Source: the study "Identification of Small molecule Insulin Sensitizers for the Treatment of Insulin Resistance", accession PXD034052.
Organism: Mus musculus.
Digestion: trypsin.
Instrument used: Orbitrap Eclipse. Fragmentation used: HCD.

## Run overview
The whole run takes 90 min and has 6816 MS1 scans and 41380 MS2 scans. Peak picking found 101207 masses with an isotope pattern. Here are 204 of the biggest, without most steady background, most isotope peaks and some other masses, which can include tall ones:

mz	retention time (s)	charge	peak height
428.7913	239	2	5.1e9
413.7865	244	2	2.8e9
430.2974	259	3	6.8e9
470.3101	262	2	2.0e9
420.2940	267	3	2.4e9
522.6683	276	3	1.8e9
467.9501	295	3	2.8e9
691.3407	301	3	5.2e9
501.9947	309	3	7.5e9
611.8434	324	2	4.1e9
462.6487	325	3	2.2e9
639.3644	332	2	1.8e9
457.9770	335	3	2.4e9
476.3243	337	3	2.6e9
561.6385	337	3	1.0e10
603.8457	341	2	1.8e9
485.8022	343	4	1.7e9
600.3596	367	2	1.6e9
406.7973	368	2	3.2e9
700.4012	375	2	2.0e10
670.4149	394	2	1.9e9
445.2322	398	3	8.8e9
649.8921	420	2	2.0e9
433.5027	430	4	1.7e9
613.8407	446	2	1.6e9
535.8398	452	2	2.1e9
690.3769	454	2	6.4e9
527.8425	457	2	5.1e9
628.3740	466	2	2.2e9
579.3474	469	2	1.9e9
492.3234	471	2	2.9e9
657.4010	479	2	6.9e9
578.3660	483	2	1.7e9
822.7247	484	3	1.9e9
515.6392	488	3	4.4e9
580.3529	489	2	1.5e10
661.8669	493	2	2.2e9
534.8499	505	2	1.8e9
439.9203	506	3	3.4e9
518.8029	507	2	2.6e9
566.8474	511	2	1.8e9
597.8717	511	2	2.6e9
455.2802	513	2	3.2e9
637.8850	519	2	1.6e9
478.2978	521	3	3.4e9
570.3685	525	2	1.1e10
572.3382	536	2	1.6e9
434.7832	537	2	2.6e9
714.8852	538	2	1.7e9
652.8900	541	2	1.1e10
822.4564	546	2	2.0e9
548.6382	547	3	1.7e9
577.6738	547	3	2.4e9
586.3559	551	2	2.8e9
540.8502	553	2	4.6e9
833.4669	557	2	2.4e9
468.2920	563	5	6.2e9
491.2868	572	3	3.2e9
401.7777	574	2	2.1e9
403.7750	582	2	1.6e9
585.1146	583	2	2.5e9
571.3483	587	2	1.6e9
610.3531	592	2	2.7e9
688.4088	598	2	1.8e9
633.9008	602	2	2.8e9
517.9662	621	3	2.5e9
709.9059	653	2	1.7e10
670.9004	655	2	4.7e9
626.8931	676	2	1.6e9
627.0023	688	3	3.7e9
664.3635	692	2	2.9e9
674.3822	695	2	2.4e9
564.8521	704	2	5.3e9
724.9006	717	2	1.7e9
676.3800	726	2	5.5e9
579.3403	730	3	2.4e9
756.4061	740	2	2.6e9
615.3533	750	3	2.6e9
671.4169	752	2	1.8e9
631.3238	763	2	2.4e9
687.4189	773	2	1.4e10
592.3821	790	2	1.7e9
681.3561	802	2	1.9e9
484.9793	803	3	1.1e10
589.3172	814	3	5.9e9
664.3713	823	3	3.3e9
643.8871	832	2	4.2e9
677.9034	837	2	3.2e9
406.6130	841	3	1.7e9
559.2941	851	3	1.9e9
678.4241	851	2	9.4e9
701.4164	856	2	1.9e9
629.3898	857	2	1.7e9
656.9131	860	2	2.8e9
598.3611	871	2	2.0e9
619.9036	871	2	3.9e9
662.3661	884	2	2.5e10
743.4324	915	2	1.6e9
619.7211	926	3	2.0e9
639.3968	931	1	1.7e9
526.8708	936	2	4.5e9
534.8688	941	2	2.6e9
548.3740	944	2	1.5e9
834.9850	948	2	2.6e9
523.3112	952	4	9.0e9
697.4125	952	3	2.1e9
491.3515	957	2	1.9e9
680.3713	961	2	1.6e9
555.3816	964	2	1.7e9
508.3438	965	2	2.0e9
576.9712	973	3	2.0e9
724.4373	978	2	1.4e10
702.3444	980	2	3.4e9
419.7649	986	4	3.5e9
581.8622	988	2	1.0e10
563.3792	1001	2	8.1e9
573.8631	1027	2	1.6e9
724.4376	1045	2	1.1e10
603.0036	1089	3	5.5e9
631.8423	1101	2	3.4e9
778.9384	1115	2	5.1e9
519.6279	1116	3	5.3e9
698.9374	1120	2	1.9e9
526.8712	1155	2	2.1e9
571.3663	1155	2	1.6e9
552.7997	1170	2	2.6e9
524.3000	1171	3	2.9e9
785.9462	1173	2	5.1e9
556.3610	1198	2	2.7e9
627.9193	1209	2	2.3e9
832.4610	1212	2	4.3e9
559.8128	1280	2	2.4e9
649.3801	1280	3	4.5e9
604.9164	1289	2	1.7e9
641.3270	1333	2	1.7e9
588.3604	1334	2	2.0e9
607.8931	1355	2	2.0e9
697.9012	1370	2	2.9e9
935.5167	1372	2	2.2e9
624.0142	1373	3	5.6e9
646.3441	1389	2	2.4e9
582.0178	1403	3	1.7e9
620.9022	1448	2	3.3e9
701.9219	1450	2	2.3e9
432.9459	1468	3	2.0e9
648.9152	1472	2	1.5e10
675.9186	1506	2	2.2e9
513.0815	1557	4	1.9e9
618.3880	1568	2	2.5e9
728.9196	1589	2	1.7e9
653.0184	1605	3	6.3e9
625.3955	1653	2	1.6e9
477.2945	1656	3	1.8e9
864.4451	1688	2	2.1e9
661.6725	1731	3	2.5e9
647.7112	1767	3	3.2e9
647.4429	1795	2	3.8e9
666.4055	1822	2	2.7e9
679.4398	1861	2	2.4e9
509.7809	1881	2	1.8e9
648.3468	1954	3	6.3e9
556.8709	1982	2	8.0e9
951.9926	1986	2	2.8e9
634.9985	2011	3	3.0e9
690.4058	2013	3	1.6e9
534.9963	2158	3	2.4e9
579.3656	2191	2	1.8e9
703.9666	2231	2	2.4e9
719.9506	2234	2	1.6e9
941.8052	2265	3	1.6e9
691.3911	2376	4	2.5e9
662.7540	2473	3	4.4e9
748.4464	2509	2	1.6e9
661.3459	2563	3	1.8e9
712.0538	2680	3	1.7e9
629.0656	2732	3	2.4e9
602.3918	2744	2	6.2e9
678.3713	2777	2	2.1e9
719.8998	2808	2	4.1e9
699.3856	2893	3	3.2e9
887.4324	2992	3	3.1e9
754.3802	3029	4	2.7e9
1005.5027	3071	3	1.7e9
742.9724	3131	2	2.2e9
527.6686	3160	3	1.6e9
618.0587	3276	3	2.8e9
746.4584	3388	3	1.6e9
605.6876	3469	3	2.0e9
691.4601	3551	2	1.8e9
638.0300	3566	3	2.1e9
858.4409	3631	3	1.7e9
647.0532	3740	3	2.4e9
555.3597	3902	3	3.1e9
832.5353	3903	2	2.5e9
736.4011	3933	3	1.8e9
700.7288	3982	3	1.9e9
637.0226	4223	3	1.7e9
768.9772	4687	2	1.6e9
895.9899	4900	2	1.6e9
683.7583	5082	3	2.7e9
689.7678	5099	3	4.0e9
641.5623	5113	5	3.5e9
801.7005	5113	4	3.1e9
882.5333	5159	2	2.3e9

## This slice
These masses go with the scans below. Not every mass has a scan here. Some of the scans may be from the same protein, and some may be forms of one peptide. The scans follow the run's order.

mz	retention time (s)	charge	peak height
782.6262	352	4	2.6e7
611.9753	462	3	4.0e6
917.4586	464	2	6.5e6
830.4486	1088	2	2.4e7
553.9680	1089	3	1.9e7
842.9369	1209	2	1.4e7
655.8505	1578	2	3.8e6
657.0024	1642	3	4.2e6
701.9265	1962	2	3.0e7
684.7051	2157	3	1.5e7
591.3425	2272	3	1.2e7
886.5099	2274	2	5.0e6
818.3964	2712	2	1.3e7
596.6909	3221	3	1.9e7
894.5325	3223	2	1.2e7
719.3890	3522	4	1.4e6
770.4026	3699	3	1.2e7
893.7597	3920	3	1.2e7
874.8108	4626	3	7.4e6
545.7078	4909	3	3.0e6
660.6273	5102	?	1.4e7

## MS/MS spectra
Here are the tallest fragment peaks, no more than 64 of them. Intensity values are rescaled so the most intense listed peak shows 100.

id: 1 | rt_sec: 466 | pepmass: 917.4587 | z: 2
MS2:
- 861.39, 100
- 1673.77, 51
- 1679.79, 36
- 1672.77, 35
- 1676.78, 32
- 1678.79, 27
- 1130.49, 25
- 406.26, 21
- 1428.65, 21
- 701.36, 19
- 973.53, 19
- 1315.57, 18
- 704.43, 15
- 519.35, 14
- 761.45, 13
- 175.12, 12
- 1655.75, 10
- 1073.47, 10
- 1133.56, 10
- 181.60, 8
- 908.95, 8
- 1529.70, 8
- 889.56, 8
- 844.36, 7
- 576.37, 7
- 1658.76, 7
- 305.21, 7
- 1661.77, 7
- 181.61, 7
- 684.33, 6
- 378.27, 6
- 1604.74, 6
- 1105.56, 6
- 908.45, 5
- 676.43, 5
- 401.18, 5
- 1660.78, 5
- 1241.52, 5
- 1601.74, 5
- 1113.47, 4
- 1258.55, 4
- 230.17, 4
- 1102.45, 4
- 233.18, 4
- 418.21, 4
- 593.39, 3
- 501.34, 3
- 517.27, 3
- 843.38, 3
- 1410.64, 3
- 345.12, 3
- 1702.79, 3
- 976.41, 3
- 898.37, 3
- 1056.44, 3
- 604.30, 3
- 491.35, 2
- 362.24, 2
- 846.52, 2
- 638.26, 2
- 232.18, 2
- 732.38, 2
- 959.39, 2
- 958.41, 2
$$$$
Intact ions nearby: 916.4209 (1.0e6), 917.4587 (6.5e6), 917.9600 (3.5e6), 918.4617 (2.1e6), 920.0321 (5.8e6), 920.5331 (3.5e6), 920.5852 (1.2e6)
Suggested sequence: [TMTpro]-TLGQGPDC[Carbamidomethyl]PSVNER (99%)
Matched peaks: [(861.39, "y7"), (1130.49, "y10"), (406.26, "b1"), (1428.65, "y13"), (701.36, "y6"), (973.53, "b7"), (1315.57, "y12"), (704.43, "b4"), (519.35, "b2"), (761.45, "b5"), (175.12, "y1"), (1073.47, "y9"), (1133.56, "b8"), (908.95, "precursor-17(2+)"), (844.36, "y7-17"), (576.37, "b3"), (305.21, "whole tag"), (684.33, "y6-17"), (378.27, "a1"), (1105.56, "a8"), (908.45, "precursor-18(2+)"), (676.43, "a4"), (401.18, "y3-17"), (1241.52, "y11-17"), (1113.47, "y10-17"), (1258.55, "y11"), (418.21, "y3"), (501.34, "b2-18"), (517.27, "y4"), (843.38, "y7-18"), (1410.64, "y13-18"), (345.12, "C[Carbamidomethyl]PS internal"), (976.41, "y8"), (1056.44, "y9-17"), (604.30, "y5"), (491.35, "a2"), (959.39, "y8-17"), (958.41, "y8-18")]

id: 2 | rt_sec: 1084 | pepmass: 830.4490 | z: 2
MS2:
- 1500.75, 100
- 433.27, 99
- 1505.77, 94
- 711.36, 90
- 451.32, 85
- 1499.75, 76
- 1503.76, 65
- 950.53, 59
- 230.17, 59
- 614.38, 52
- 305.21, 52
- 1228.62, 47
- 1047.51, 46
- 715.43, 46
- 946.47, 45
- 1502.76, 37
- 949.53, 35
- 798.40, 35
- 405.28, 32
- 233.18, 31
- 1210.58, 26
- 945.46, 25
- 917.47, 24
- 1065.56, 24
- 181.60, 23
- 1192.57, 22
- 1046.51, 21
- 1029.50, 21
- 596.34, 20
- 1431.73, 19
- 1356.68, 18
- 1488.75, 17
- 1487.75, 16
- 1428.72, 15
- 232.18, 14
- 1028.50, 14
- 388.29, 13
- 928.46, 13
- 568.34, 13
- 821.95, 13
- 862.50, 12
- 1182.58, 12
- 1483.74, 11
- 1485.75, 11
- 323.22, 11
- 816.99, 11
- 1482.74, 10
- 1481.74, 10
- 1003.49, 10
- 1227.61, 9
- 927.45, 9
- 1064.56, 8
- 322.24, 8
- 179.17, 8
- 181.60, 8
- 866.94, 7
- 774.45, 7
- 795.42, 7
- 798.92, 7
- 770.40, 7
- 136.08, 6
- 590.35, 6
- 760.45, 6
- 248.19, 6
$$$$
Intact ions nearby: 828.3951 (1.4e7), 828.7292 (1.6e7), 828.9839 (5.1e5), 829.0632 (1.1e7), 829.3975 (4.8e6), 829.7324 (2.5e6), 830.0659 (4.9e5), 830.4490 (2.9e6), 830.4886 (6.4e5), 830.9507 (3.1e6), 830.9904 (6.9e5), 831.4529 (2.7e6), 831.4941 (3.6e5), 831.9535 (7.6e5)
Suggested sequence: [TMTpro]-QYDSFTYK[TMTpro] (99%)
Matched peaks: [(433.27, "b1"), (711.36, "b3"), (451.32, "y1"), (614.38, "y2"), (305.21, "whole tag"), (715.43, "y3"), (949.53, "y5"), (798.40, "b4"), (405.28, "a1"), (945.46, "b5"), (917.47, "a5"), (1046.51, "b6"), (596.34, "b2"), (1028.50, "b6-18"), (568.34, "a2"), (862.50, "y4"), (1227.61, "y7"), (927.45, "b5-18"), (1064.56, "y6"), (770.40, "a4"), (136.08, "immonium Y")]

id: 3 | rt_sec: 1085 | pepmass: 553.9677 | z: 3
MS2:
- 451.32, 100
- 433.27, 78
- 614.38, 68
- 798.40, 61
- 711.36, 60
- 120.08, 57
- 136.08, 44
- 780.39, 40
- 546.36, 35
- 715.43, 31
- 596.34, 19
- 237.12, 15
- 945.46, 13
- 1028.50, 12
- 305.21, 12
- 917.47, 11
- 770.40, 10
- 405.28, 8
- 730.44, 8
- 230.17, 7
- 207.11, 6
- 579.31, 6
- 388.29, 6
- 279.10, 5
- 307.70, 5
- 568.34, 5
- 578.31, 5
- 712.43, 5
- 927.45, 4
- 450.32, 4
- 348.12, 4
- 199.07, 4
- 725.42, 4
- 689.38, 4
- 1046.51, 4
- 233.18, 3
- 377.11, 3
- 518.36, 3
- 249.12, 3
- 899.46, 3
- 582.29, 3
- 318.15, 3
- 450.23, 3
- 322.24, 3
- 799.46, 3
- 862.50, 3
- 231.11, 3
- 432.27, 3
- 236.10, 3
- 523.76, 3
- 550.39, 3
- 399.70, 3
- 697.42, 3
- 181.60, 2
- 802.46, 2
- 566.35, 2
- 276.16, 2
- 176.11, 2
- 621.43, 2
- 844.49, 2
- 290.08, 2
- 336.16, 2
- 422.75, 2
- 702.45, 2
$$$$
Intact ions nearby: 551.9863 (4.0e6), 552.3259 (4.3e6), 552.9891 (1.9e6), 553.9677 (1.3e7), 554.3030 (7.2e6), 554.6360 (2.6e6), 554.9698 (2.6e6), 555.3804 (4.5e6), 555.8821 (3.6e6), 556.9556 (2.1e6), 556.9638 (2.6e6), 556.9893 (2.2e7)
The same neutral mass as scan 2, at another charge and at about the same time. Recurring here: that scan's b3, b4, b5, b6, y1, y2, y3 and y4.
Suggested sequence: [TMTpro]-QYDSFTYK[TMTpro] (99%)
Matched peaks: [(451.32, "y1"), (433.27, "b1"), (614.38, "y2"), (798.40, "b4"), (711.36, "b3"), (120.08, "immonium F"), (136.08, "immonium Y"), (780.39, "b4-18"), (715.43, "y3"), (596.34, "b2"), (945.46, "b5"), (1028.50, "b6-18"), (305.21, "whole tag"), (917.47, "a5"), (770.40, "a4"), (405.28, "a1"), (579.31, "b2-17"), (279.10, "YD internal"), (307.70, "y2(2+)"), (568.34, "a2"), (927.45, "b5-18"), (1046.51, "b6"), (249.12, "FT internal"), (318.15, "SFT-18 internal"), (862.50, "y4"), (231.11, "FT-18 internal"), (697.42, "y3-18"), (844.49, "y4-18"), (336.16, "SFT internal"), (422.75, "y4-18(2+)")]

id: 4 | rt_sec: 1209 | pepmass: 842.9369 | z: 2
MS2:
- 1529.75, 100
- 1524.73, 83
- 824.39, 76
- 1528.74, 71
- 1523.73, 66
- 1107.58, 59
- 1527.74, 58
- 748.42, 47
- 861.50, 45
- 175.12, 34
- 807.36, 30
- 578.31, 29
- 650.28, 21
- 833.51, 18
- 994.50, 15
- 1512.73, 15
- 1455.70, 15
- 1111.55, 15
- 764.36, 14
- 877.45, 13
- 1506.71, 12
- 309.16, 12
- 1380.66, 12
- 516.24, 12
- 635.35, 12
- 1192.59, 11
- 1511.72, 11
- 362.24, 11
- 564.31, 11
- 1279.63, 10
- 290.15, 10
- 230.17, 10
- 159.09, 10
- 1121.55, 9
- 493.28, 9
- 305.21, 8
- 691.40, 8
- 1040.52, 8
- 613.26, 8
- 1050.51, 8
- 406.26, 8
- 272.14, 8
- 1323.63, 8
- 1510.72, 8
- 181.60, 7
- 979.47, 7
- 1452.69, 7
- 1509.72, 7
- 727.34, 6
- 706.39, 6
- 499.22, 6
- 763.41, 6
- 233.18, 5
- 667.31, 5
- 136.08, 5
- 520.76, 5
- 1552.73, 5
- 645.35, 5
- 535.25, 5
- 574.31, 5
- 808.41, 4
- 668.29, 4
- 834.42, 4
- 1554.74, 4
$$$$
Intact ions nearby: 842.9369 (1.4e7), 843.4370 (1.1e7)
Suggested sequence: [TMTpro]-GMAAAGNYAWVNR (90%)
Matched peaks: [(175.12, "y1"), (1111.55, "b9"), (877.45, "b7"), (635.35, "b4"), (1192.59, "y11"), (362.24, "b1"), (564.31, "b3"), (1279.63, "b10-18"), (159.09, "immonium W"), (1121.55, "y10"), (493.28, "b2"), (305.21, "whole tag"), (1040.52, "b8"), (1050.51, "y9"), (272.14, "y2-17"), (1323.63, "y12"), (979.47, "y8"), (706.39, "b5"), (763.41, "b6"), (136.08, "immonium Y"), (645.35, "y5"), (574.31, "y4"), (808.41, "y6"), (834.42, "precursor-17(2+)")]
Apparently also in the isolation window: [TMTpro]-TGDLGIPPNPEDR [z=2] - y2 290.15, y4 516.24, b3 578.31, b4 691.40, y6 727.34, b5 748.42, y7 824.39, b6 861.50, y9 994.50, y10 1107.58

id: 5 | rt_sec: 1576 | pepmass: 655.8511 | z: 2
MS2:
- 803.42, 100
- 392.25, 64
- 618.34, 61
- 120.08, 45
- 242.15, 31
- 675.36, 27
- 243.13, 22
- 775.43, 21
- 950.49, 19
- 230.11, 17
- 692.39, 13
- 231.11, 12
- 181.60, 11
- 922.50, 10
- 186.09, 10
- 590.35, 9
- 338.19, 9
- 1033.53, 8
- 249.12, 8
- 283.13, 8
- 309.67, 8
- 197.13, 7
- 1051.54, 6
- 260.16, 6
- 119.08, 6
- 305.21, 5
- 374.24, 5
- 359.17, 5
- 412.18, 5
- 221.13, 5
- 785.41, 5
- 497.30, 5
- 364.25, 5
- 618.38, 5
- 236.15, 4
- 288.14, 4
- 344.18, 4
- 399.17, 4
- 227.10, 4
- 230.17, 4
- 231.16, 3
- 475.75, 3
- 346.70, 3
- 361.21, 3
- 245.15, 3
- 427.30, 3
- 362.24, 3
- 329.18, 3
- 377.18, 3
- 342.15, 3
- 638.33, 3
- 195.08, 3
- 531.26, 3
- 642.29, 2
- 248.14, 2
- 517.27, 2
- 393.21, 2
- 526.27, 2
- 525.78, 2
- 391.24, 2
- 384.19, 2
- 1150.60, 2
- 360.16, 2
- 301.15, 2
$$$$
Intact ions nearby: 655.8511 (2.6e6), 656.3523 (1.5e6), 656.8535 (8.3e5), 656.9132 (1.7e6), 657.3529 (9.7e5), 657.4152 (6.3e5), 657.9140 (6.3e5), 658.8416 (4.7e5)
Suggested sequence: [TMTpro]-SPEGQFTQL (99%)
Matched peaks: [(803.42, "b5"), (392.25, "b1"), (618.34, "b3"), (120.08, "immonium F"), (242.15, "y2-18"), (675.36, "b4"), (243.13, "y2-17"), (775.43, "a5"), (950.49, "b6"), (230.11, "TQ internal"), (231.11, "FT-18 internal"), (922.50, "a6"), (186.09, "GQ internal"), (590.35, "a3"), (1033.53, "b7-18"), (249.12, "FT internal"), (1051.54, "b7"), (260.16, "y2"), (305.21, "whole tag"), (359.17, "QFT-18 internal"), (412.18, "PEGQ internal"), (221.13, "FT-28 internal"), (785.41, "b5-18"), (364.25, "a1"), (344.18, "y3-17"), (227.10, "PE internal"), (361.21, "y3"), (377.18, "QFT internal")]

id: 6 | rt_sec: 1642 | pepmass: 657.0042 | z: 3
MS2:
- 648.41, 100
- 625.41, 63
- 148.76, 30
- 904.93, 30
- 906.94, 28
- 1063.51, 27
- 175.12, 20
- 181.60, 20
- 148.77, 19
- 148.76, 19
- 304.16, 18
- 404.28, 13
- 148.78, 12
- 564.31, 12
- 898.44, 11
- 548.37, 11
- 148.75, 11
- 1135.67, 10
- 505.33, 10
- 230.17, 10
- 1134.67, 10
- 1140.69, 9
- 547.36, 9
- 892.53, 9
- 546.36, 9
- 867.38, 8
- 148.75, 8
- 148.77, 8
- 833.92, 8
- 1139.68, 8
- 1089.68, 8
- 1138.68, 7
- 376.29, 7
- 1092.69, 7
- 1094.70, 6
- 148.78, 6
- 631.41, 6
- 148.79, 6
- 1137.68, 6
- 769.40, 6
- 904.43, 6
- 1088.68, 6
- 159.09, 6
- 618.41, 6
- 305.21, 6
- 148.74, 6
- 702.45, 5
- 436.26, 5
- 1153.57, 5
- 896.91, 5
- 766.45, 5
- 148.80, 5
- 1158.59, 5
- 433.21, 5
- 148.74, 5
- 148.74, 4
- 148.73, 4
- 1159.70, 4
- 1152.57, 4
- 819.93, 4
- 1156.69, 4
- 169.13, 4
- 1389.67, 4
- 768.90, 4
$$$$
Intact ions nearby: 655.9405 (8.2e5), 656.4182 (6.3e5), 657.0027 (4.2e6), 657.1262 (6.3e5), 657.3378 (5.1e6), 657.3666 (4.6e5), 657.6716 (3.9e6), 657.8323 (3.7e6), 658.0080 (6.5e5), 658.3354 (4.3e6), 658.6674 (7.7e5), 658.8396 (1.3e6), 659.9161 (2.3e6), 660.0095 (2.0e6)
Suggested sequence: [TMTpro]-MQWRPVAFSEEER (85%)
Matched peaks: [(1063.51, "y9"), (175.12, "y1"), (304.16, "y2"), (564.31, "b2"), (867.38, "y7"), (769.40, "b10(2+) iso1"), (159.09, "immonium W"), (305.21, "whole tag"), (436.26, "b1"), (433.21, "y3"), (768.90, "b10(2+)")]

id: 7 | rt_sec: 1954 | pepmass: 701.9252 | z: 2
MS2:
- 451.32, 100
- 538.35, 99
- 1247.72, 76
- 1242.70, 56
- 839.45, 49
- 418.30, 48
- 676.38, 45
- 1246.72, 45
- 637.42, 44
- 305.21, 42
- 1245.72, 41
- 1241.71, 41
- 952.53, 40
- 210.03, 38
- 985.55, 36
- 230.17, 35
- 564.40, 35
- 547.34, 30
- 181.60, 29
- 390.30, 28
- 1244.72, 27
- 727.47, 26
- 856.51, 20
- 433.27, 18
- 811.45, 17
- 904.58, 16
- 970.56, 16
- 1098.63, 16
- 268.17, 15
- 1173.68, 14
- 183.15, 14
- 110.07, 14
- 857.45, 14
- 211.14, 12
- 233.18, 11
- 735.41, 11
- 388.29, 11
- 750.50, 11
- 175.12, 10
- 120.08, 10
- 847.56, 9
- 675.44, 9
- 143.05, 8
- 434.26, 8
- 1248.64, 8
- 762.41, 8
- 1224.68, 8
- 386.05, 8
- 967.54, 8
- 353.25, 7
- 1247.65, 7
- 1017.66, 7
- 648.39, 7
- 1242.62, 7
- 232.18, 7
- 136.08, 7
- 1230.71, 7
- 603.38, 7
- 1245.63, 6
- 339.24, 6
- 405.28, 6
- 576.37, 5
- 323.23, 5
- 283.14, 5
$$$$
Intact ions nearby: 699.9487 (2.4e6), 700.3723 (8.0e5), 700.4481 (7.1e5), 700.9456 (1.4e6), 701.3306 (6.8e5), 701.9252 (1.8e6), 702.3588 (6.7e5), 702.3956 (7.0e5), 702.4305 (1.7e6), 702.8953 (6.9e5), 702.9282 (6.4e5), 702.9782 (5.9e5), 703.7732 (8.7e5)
Suggested sequence: unassigned

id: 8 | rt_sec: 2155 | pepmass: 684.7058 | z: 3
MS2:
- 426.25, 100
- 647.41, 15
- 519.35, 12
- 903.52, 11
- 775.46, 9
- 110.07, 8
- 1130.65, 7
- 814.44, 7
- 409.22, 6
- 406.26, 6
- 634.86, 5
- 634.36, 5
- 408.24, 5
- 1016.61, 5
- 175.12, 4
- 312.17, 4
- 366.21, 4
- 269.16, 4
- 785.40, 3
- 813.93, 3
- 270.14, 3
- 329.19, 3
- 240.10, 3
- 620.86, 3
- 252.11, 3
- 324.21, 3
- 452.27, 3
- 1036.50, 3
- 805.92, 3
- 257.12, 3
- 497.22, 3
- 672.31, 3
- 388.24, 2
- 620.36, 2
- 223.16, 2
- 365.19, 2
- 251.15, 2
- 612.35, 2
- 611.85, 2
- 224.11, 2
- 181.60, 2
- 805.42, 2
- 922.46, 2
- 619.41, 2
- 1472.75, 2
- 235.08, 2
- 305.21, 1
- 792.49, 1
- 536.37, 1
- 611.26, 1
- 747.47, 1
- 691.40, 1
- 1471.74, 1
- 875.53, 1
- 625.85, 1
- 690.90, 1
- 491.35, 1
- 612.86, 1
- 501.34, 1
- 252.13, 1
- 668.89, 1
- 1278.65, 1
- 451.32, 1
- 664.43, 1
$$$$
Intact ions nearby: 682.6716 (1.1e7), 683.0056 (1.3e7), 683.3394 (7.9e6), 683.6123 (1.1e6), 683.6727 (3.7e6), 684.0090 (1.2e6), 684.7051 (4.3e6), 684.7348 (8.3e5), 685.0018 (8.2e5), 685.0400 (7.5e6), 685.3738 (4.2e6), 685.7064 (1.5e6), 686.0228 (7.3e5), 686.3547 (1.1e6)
Suggested sequence: [TMTpro]-TLQQQINHIMDPPGR (99%)
Matched peaks: [(426.25, "y4"), (647.41, "b3"), (519.35, "b2"), (903.52, "b5"), (775.46, "b4"), (110.07, "immonium H"), (1130.65, "b7"), (409.22, "y4-17"), (406.26, "b1"), (634.86, "b8(2+) iso1"), (634.36, "b8(2+)"), (408.24, "y4-18"), (1016.61, "b6"), (175.12, "y1"), (312.17, "y3-17"), (785.40, "y7"), (813.93, "b11(2+)"), (329.19, "y3"), (252.11, "NH internal"), (1036.50, "y9"), (805.92, "b11-17(2+) iso1"), (257.12, "QQ internal"), (497.22, "HIMD internal"), (672.31, "y6"), (223.16, "HI-28 internal"), (365.19, "INH internal"), (251.15, "HI internal"), (224.11, "NH-28 internal"), (805.42, "b11-17(2+)"), (922.46, "y8"), (619.41, "a3"), (305.21, "whole tag"), (747.47, "a4"), (691.40, "b9(2+) iso1"), (875.53, "a5"), (625.85, "b8-17(2+)"), (690.90, "b9(2+)"), (491.35, "a2"), (501.34, "b2-18"), (252.13, "PPG internal")]

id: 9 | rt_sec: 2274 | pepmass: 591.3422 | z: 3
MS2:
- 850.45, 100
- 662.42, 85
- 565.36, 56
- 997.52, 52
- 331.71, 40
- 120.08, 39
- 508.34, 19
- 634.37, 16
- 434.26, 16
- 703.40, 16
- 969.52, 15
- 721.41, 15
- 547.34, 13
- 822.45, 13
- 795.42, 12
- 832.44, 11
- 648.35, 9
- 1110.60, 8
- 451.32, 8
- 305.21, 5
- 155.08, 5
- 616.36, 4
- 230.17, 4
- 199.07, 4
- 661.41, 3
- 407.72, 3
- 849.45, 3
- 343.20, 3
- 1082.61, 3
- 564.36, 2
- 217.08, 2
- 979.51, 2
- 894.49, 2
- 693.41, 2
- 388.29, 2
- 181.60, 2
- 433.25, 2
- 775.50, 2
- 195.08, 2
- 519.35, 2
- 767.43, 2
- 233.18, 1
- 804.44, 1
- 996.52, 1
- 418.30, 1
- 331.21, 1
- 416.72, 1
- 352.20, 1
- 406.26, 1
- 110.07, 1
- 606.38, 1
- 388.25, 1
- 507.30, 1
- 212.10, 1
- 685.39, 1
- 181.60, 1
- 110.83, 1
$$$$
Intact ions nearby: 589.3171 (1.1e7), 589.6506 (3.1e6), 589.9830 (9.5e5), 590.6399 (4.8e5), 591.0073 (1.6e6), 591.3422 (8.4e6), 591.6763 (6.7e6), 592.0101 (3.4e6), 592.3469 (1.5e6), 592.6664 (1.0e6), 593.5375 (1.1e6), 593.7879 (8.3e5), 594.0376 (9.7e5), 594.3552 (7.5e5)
Suggested sequence: [TMTpro]-ELSSEFLPGGK[TMTpro] (99%)
Matched peaks: [(850.45, "b5"), (662.42, "y4"), (565.36, "y3"), (997.52, "b6"), (331.71, "y4(2+)"), (120.08, "immonium F"), (508.34, "y2"), (634.37, "b3"), (434.26, "b1"), (703.40, "b4-18"), (969.52, "a6"), (721.41, "b4"), (547.34, "b2"), (822.45, "a5"), (832.44, "b5-18"), (1110.60, "b7"), (451.32, "y1"), (305.21, "whole tag"), (155.08, "PG internal"), (616.36, "b3-18"), (199.07, "SE-18 internal"), (1082.61, "a7"), (217.08, "SE internal"), (979.51, "b6-18"), (693.41, "a4"), (775.50, "y5"), (519.35, "a2"), (406.26, "a1"), (606.38, "a3"), (388.25, "y5(2+)"), (212.10, "PGG internal")]

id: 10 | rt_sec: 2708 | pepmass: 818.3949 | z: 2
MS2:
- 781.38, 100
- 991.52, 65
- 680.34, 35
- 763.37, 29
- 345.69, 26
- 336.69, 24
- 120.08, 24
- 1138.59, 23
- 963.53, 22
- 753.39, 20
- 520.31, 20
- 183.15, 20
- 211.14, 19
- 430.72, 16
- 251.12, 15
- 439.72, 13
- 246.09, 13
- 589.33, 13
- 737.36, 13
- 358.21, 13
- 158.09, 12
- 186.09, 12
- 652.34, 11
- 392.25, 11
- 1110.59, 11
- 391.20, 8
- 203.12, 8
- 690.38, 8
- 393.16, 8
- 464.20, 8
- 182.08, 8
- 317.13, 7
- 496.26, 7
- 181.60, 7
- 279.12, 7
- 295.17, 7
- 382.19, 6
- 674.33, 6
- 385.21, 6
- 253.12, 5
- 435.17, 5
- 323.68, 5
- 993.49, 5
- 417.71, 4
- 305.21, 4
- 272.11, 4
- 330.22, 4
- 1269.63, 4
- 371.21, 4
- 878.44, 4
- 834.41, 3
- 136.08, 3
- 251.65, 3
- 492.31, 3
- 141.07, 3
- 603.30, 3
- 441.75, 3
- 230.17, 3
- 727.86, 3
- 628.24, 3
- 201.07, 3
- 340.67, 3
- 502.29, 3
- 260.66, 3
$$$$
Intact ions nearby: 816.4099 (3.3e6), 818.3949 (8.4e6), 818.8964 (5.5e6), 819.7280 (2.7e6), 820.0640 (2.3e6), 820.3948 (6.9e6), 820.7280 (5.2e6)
Suggested sequence: [TMTpro]-SQC[Carbamidomethyl]TPLFMNAY (99%)
Matched peaks: [(781.38, "b4"), (991.52, "b6"), (680.34, "b3"), (763.37, "b4-18"), (120.08, "immonium F"), (1138.59, "b7"), (963.53, "a6"), (753.39, "a4"), (520.31, "b2"), (183.15, "PL-28 internal"), (211.14, "PL internal"), (251.12, "FM-28 internal"), (246.09, "MN internal"), (358.21, "PLF internal"), (158.09, "NA-28 internal"), (186.09, "NA internal"), (652.34, "a3"), (392.25, "b1"), (1110.59, "a7"), (393.16, "FMN internal"), (464.20, "FMNA internal"), (182.08, "y1"), (317.13, "MNA internal"), (279.12, "FM internal"), (674.33, "PLFMNA internal"), (253.12, "y2"), (305.21, "whole tag"), (1269.63, "b8"), (878.44, "b5"), (136.08, "immonium Y"), (492.31, "a2"), (603.30, "PLFMN internal"), (628.24, "y5-17"), (502.29, "b2-18")]

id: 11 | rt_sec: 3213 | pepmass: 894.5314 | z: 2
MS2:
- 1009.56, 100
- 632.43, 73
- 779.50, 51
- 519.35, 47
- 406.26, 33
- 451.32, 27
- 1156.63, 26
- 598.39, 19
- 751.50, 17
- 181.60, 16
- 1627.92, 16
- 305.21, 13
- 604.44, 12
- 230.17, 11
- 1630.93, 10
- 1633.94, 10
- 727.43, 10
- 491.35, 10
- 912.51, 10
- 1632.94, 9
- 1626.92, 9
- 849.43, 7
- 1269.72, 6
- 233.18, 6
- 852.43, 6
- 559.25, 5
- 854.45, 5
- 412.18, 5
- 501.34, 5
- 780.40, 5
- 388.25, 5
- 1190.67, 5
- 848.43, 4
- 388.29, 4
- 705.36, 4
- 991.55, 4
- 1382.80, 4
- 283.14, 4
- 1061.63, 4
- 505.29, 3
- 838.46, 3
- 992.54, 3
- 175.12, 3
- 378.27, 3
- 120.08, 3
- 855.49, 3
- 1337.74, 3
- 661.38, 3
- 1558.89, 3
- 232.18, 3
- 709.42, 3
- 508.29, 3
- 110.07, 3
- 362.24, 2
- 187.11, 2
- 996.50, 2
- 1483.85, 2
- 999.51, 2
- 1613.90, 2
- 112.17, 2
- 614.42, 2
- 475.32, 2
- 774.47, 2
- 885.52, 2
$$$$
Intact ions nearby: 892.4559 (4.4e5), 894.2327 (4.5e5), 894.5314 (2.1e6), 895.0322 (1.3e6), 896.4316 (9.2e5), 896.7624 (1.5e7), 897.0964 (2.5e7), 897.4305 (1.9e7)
Suggested sequence: [TMTpro]-TLLFPGQEFK[TMTpro] (99%)
Matched peaks: [(1009.56, "y6"), (632.43, "b3"), (779.50, "b4"), (519.35, "b2"), (406.26, "b1"), (451.32, "y1"), (1156.63, "y7"), (598.39, "y2"), (751.50, "a4"), (305.21, "whole tag"), (604.44, "a3"), (727.43, "y3"), (491.35, "a2"), (912.51, "y5"), (1269.72, "y8"), (559.25, "PGQEF internal"), (412.18, "PGQE internal"), (501.34, "b2-18"), (1190.67, "b8"), (991.55, "y6-18"), (1382.80, "y9"), (283.14, "PGQ internal"), (1061.63, "b7"), (505.29, "y6(2+)"), (838.46, "y4-17"), (992.54, "y6-17"), (378.27, "a1"), (120.08, "immonium F"), (855.49, "y4"), (1337.74, "b9"), (709.42, "y3-18"), (614.42, "b3-18"), (885.52, "precursor-18(2+)")]

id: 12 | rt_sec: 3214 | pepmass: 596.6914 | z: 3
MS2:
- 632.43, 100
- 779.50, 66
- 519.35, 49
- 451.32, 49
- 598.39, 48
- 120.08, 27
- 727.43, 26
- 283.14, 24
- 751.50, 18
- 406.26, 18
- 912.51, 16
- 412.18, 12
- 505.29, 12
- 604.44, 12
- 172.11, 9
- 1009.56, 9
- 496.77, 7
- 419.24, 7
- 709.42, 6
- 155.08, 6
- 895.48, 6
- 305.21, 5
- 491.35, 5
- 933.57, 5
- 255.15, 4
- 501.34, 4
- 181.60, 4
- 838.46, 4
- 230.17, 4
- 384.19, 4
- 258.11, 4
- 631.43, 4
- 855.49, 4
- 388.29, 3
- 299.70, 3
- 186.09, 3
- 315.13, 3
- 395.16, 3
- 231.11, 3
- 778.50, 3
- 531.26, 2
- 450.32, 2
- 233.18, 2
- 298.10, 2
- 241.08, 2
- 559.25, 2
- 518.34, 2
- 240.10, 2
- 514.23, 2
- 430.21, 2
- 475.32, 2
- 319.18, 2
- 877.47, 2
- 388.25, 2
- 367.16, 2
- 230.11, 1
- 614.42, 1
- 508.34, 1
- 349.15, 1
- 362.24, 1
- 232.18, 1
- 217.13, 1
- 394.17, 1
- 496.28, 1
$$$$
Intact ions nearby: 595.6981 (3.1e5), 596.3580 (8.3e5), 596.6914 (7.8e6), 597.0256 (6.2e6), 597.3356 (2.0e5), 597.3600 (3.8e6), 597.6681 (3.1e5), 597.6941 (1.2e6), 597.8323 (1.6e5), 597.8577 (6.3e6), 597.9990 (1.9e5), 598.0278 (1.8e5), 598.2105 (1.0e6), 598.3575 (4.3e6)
Same neutral mass as scan 11, in a different charge state and at about the same time. Recurring here: that scan's b4, y1, y2, y3, y4, y5, y6 and y6(2+).
Suggested sequence: [TMTpro]-TLLFPGQEFK[TMTpro] (99%)
Matched peaks: [(632.43, "b3"), (779.50, "b4"), (519.35, "b2"), (451.32, "y1"), (598.39, "y2"), (120.08, "immonium F"), (727.43, "y3"), (283.14, "PGQ internal"), (751.50, "a4"), (406.26, "b1"), (912.51, "y5"), (412.18, "PGQE internal"), (505.29, "y6(2+)"), (604.44, "a3"), (1009.56, "y6"), (496.77, "y6-17(2+)"), (419.24, "y4-18(2+)"), (709.42, "y3-18"), (155.08, "PG internal"), (895.48, "y5-17"), (305.21, "whole tag"), (491.35, "a2"), (933.57, "b6"), (501.34, "b2-18"), (838.46, "y4-17"), (258.11, "QE internal"), (855.49, "y4"), (299.70, "y2(2+)"), (186.09, "GQ internal"), (315.13, "GQE internal"), (559.25, "PGQEF internal"), (240.10, "QE-18 internal"), (430.21, "FPGQ internal"), (230.11, "QE-28 internal"), (614.42, "b3-18"), (496.28, "y6-18(2+)")]

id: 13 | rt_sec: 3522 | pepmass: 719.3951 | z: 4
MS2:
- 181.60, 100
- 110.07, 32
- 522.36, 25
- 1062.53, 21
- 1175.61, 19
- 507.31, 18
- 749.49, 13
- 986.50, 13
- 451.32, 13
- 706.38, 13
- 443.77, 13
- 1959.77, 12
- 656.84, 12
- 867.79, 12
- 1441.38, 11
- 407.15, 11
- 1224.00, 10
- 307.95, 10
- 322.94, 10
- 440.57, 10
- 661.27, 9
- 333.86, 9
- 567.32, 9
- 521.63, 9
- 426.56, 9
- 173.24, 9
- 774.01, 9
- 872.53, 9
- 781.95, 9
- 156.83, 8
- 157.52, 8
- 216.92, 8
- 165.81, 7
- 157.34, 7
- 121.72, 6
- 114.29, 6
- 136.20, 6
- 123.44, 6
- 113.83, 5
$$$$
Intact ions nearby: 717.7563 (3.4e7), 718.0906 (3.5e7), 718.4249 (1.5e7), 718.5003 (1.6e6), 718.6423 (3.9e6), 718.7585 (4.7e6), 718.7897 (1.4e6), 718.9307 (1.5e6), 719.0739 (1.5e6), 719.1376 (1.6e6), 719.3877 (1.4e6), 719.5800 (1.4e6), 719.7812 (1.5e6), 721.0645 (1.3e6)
Suggested sequence: [TMTpro]-TTPDDLDLHVIYDVSHNIAK[TMTpro] (90%)
Matched peaks: [(110.07, "immonium H"), (522.36, "y2"), (1062.53, "b7"), (1175.61, "b8"), (507.31, "b2"), (749.49, "y4"), (451.32, "y1"), (706.38, "b10(2+)"), (443.77, "y5(2+)"), (656.84, "b9(2+)"), (567.32, "y12(3+)"), (521.63, "y11(3+)"), (781.95, "y11(2+)")]

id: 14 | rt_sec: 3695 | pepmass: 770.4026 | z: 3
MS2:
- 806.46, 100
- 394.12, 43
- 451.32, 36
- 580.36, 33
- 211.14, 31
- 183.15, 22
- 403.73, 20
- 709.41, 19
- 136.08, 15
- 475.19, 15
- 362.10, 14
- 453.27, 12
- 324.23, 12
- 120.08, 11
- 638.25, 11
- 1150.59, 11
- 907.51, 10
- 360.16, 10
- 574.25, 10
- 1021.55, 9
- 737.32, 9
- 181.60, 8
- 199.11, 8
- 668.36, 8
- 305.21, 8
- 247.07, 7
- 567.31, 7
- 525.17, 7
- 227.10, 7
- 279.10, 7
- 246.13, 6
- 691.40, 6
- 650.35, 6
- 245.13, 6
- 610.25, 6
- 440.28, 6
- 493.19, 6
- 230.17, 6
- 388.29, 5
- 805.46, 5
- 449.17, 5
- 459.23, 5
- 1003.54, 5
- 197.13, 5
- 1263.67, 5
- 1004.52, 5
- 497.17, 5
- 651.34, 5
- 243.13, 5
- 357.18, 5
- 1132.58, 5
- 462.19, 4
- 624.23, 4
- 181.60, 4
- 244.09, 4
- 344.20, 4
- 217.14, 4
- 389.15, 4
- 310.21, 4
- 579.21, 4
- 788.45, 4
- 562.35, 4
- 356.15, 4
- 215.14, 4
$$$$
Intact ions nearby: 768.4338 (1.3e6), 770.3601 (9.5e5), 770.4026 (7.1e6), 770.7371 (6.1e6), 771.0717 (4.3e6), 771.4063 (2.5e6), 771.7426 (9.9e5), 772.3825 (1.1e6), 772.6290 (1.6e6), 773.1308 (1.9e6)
Suggested sequence: YDDMLVVPIIENTPEEK[TMTpro] (99%)
Matched peaks: [(806.46, "y4"), (394.12, "b3"), (451.32, "y1"), (580.36, "y2"), (211.14, "PI internal"), (183.15, "PI-28 internal"), (403.73, "y4(2+)"), (709.41, "y3"), (136.08, "immonium Y"), (475.19, "DDML internal"), (362.10, "DDM internal"), (453.27, "PIIE internal"), (324.23, "PII internal"), (638.25, "b5"), (1150.59, "y7"), (907.51, "y5"), (360.16, "DML internal"), (1021.55, "y6"), (737.32, "b6"), (199.11, "TP internal"), (668.36, "PIIENT internal"), (305.21, "whole tag"), (247.07, "DM internal"), (567.31, "PIIEN internal"), (525.17, "b4"), (227.10, "PE internal"), (279.10, "b2"), (691.40, "y3-18"), (245.13, "ML internal"), (610.25, "a5"), (459.23, "DMLV internal"), (1003.54, "y6-18"), (197.13, "VP internal"), (1263.67, "y8"), (1004.52, "y6-17"), (497.17, "a4"), (243.13, "IE internal"), (357.18, "IEN internal"), (1132.58, "y7-18"), (244.09, "EN internal"), (344.20, "MLV internal"), (217.14, "ML-28 internal"), (310.21, "VPI internal"), (788.45, "y4-18"), (562.35, "y2-18"), (356.15, "PEE internal"), (215.14, "IE-28 internal")]

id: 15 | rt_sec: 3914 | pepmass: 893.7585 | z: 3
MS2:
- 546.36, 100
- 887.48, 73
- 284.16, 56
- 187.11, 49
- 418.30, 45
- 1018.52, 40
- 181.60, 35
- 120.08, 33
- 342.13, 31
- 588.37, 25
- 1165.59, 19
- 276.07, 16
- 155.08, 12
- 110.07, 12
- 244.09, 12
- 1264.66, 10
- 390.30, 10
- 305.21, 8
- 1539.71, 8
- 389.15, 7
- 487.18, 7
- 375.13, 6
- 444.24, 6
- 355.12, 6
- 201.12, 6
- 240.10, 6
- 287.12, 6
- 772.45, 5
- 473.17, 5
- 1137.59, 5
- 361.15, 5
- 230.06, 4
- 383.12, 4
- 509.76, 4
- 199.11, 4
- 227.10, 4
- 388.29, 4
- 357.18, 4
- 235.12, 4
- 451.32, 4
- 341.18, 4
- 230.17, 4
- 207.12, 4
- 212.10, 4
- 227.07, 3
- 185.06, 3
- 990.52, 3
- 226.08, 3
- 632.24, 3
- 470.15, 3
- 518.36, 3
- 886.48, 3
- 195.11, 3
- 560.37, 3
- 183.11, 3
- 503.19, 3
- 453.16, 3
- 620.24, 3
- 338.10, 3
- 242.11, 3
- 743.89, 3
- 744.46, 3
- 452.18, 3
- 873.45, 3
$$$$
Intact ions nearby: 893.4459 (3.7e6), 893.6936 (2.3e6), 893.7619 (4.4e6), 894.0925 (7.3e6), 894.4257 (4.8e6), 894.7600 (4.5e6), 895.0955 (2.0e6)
Suggested sequence: [TMTpro]-IQPEDMFVC[Carbamidomethyl]DINEQDISGPPA (99%)
Matched peaks: [(546.36, "b2"), (887.48, "b5"), (284.16, "y3"), (187.11, "y2"), (418.30, "b1"), (1018.52, "b6"), (120.08, "immonium F"), (342.13, "PED internal"), (1165.59, "b7"), (276.07, "C[Carbamidomethyl]D internal"), (155.08, "GP internal"), (244.09, "NE internal"), (1264.66, "b8"), (390.30, "a1"), (305.21, "whole tag"), (1539.71, "b10"), (389.15, "C[Carbamidomethyl]DI internal"), (487.18, "NEQD internal"), (375.13, "VC[Carbamidomethyl]D internal"), (201.12, "IS internal"), (772.45, "b4"), (473.17, "PEDM internal"), (1137.59, "a7"), (199.11, "PE-28 internal"), (227.10, "PE internal"), (357.18, "INE internal"), (341.18, "y4"), (990.52, "a6"), (226.08, "NE-18 internal"), (518.36, "a2"), (195.11, "PP internal"), (183.11, "IS-18 internal"), (503.19, "C[Carbamidomethyl]DIN internal"), (620.24, "PEDMF internal"), (242.11, "SGP internal"), (744.46, "a4")]

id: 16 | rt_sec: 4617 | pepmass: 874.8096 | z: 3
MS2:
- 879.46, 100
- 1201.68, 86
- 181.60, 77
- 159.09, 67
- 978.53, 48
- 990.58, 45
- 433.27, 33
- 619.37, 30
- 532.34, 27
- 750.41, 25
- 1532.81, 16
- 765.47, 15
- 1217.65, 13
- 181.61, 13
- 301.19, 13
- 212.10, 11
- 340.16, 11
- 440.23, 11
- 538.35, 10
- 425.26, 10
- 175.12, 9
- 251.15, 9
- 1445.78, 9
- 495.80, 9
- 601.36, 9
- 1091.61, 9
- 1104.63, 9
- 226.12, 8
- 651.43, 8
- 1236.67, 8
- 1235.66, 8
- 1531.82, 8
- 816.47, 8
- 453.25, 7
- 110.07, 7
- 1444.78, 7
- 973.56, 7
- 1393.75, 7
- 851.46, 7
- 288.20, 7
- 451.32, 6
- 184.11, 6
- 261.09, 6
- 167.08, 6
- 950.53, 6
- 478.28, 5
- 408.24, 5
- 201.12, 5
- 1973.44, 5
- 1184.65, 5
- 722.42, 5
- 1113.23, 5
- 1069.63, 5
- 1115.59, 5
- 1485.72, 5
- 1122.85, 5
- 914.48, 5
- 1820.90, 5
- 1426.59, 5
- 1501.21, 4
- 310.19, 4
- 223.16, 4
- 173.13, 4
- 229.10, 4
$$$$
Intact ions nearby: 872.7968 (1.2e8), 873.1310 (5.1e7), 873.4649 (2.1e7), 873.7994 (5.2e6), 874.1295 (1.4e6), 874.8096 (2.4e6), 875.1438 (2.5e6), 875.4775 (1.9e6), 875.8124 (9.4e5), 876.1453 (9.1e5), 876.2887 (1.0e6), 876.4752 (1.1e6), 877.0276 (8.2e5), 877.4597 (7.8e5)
Suggested sequence: [TMTpro]-QVSMEVISGWPNPQNLLHIR (99%)
Matched peaks: [(879.46, "b5"), (1201.68, "y10"), (159.09, "immonium W"), (978.53, "b6"), (990.58, "y8"), (433.27, "b1"), (619.37, "b3"), (532.34, "b2"), (750.41, "b4"), (765.47, "y6"), (1217.65, "b9-18"), (212.10, "PN internal"), (340.16, "NPQ internal"), (538.35, "y4"), (425.26, "y3"), (175.12, "y1"), (251.15, "LH internal"), (1445.78, "y12 iso1"), (495.80, "y8(2+)"), (601.36, "b3-18"), (1091.61, "b7"), (1104.63, "y9"), (226.12, "PQ internal"), (651.43, "y5"), (1236.67, "b9 iso1"), (1235.66, "b9"), (1531.82, "y13"), (453.25, "PQNL internal"), (110.07, "immonium H"), (1444.78, "y12"), (973.56, "y8-17"), (851.46, "a5"), (288.20, "y2"), (184.11, "PN-28 internal"), (261.09, "ME internal"), (950.53, "a6"), (478.28, "NLLH internal"), (408.24, "y3-17"), (201.12, "IS internal"), (1184.65, "y10-17"), (722.42, "a4"), (223.16, "LH-28 internal"), (173.13, "IS-28 internal")]

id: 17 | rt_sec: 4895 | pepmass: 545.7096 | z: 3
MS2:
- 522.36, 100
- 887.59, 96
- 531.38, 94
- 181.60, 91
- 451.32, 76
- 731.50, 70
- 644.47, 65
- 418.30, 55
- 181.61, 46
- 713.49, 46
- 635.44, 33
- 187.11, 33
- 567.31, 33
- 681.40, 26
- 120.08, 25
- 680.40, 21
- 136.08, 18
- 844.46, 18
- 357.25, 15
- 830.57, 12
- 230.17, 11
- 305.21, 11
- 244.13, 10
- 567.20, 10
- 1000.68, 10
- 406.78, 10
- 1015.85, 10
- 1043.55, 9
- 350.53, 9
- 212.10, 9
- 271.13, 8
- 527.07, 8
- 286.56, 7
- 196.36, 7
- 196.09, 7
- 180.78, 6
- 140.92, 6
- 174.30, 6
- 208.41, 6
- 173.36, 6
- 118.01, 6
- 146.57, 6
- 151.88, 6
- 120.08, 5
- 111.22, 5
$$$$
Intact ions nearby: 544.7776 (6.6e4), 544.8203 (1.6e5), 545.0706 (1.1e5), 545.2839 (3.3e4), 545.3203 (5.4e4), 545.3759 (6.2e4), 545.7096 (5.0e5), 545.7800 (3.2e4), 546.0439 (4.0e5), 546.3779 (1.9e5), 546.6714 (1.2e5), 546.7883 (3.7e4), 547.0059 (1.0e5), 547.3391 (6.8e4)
Suggested sequence: [TMTpro]-LLISVGLLAK[TMTpro] (99%)
Matched peaks: [(522.36, "y2"), (887.59, "b6"), (531.38, "b2"), (451.32, "y1"), (731.50, "b4"), (644.47, "b3"), (418.30, "b1"), (713.49, "b4-18"), (635.44, "y3"), (187.11, "SV internal"), (830.57, "b5"), (305.21, "whole tag"), (244.13, "SVG internal"), (1000.68, "b7")]

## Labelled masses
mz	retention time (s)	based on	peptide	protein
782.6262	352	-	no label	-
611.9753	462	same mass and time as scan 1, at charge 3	[TMTpro]-TLGQGPDC[Carbamidomethyl]PSVNER	Glmp
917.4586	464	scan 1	[TMTpro]-TLGQGPDC[Carbamidomethyl]PSVNER	Glmp
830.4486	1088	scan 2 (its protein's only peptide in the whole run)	[TMTpro]-QYDSFTYK[TMTpro]	Tmed3 (rests on one peptide)
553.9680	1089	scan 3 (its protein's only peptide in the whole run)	[TMTpro]-QYDSFTYK[TMTpro]	Tmed3 (rests on one peptide)
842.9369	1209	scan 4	[TMTpro]-GMAAAGNYAWVNR	Rtcb
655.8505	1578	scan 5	[TMTpro]-SPEGQFTQL	Tamm41
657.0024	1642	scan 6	[TMTpro]-MQWRPVAFSEEER	Glmp
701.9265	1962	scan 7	no label	-
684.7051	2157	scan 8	[TMTpro]-TLQQQINHIMDPPGR	Tamm41
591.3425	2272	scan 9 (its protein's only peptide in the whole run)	[TMTpro]-ELSSEFLPGGK[TMTpro]	Alkbh4 (rests on one peptide)
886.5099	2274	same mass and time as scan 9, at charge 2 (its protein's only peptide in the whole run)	[TMTpro]-ELSSEFLPGGK[TMTpro]	Alkbh4 (rests on one peptide)
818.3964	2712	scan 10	[TMTpro]-SQC[Carbamidomethyl]TPLFMNAY	Apip
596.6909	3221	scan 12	[TMTpro]-TLLFPGQEFK[TMTpro]	Apip
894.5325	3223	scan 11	[TMTpro]-TLLFPGQEFK[TMTpro]	Apip
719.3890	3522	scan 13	[TMTpro]-TTPDDLDLHVIYDVSHNIAK[TMTpro]	Rtcb
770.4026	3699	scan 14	YDDMLVVPIIENTPEEK[TMTpro]	Apip
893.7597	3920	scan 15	[TMTpro]-IQPEDMFVC[Carbamidomethyl]DINEQDISGPPA	Apip
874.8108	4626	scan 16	[TMTpro]-QVSMEVISGWPNPQNLLHIR	Glmp
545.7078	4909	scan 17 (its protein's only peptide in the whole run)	[TMTpro]-LLISVGLLAK[TMTpro]	Slc35a1 (rests on one peptide)
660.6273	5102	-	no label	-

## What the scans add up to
- Scans 1, 6 and 16: 3 peptides of Glycosylated lysosomal membrane protein (Glmp, Q9JHJ3). These scans cover residues 40-59, 238-251 and 278-290 of its 404 residues.
- Scans 4 and 13: 2 peptides of RNA-splicing ligase RtcB homolog (Rtcb, Q99LF4). These scans cover residues 309-321 and 338-357 of its 505 residues.
- Scans 5 and 8: 2 peptides of Phosphatidate cytidylyltransferase, mitochondrial (Tamm41, Q3TUH1). These scans cover residues 240-248 and 254-268 of its 337 residues.
- Scans 10, 11, 12, 14 and 15: 4 peptides of Methylthioribulose-1-phosphate dehydratase (Apip, Q9WVQ5). These scans cover residues 67-87, 94-104, 124-133 and 154-170 of its 241 residues.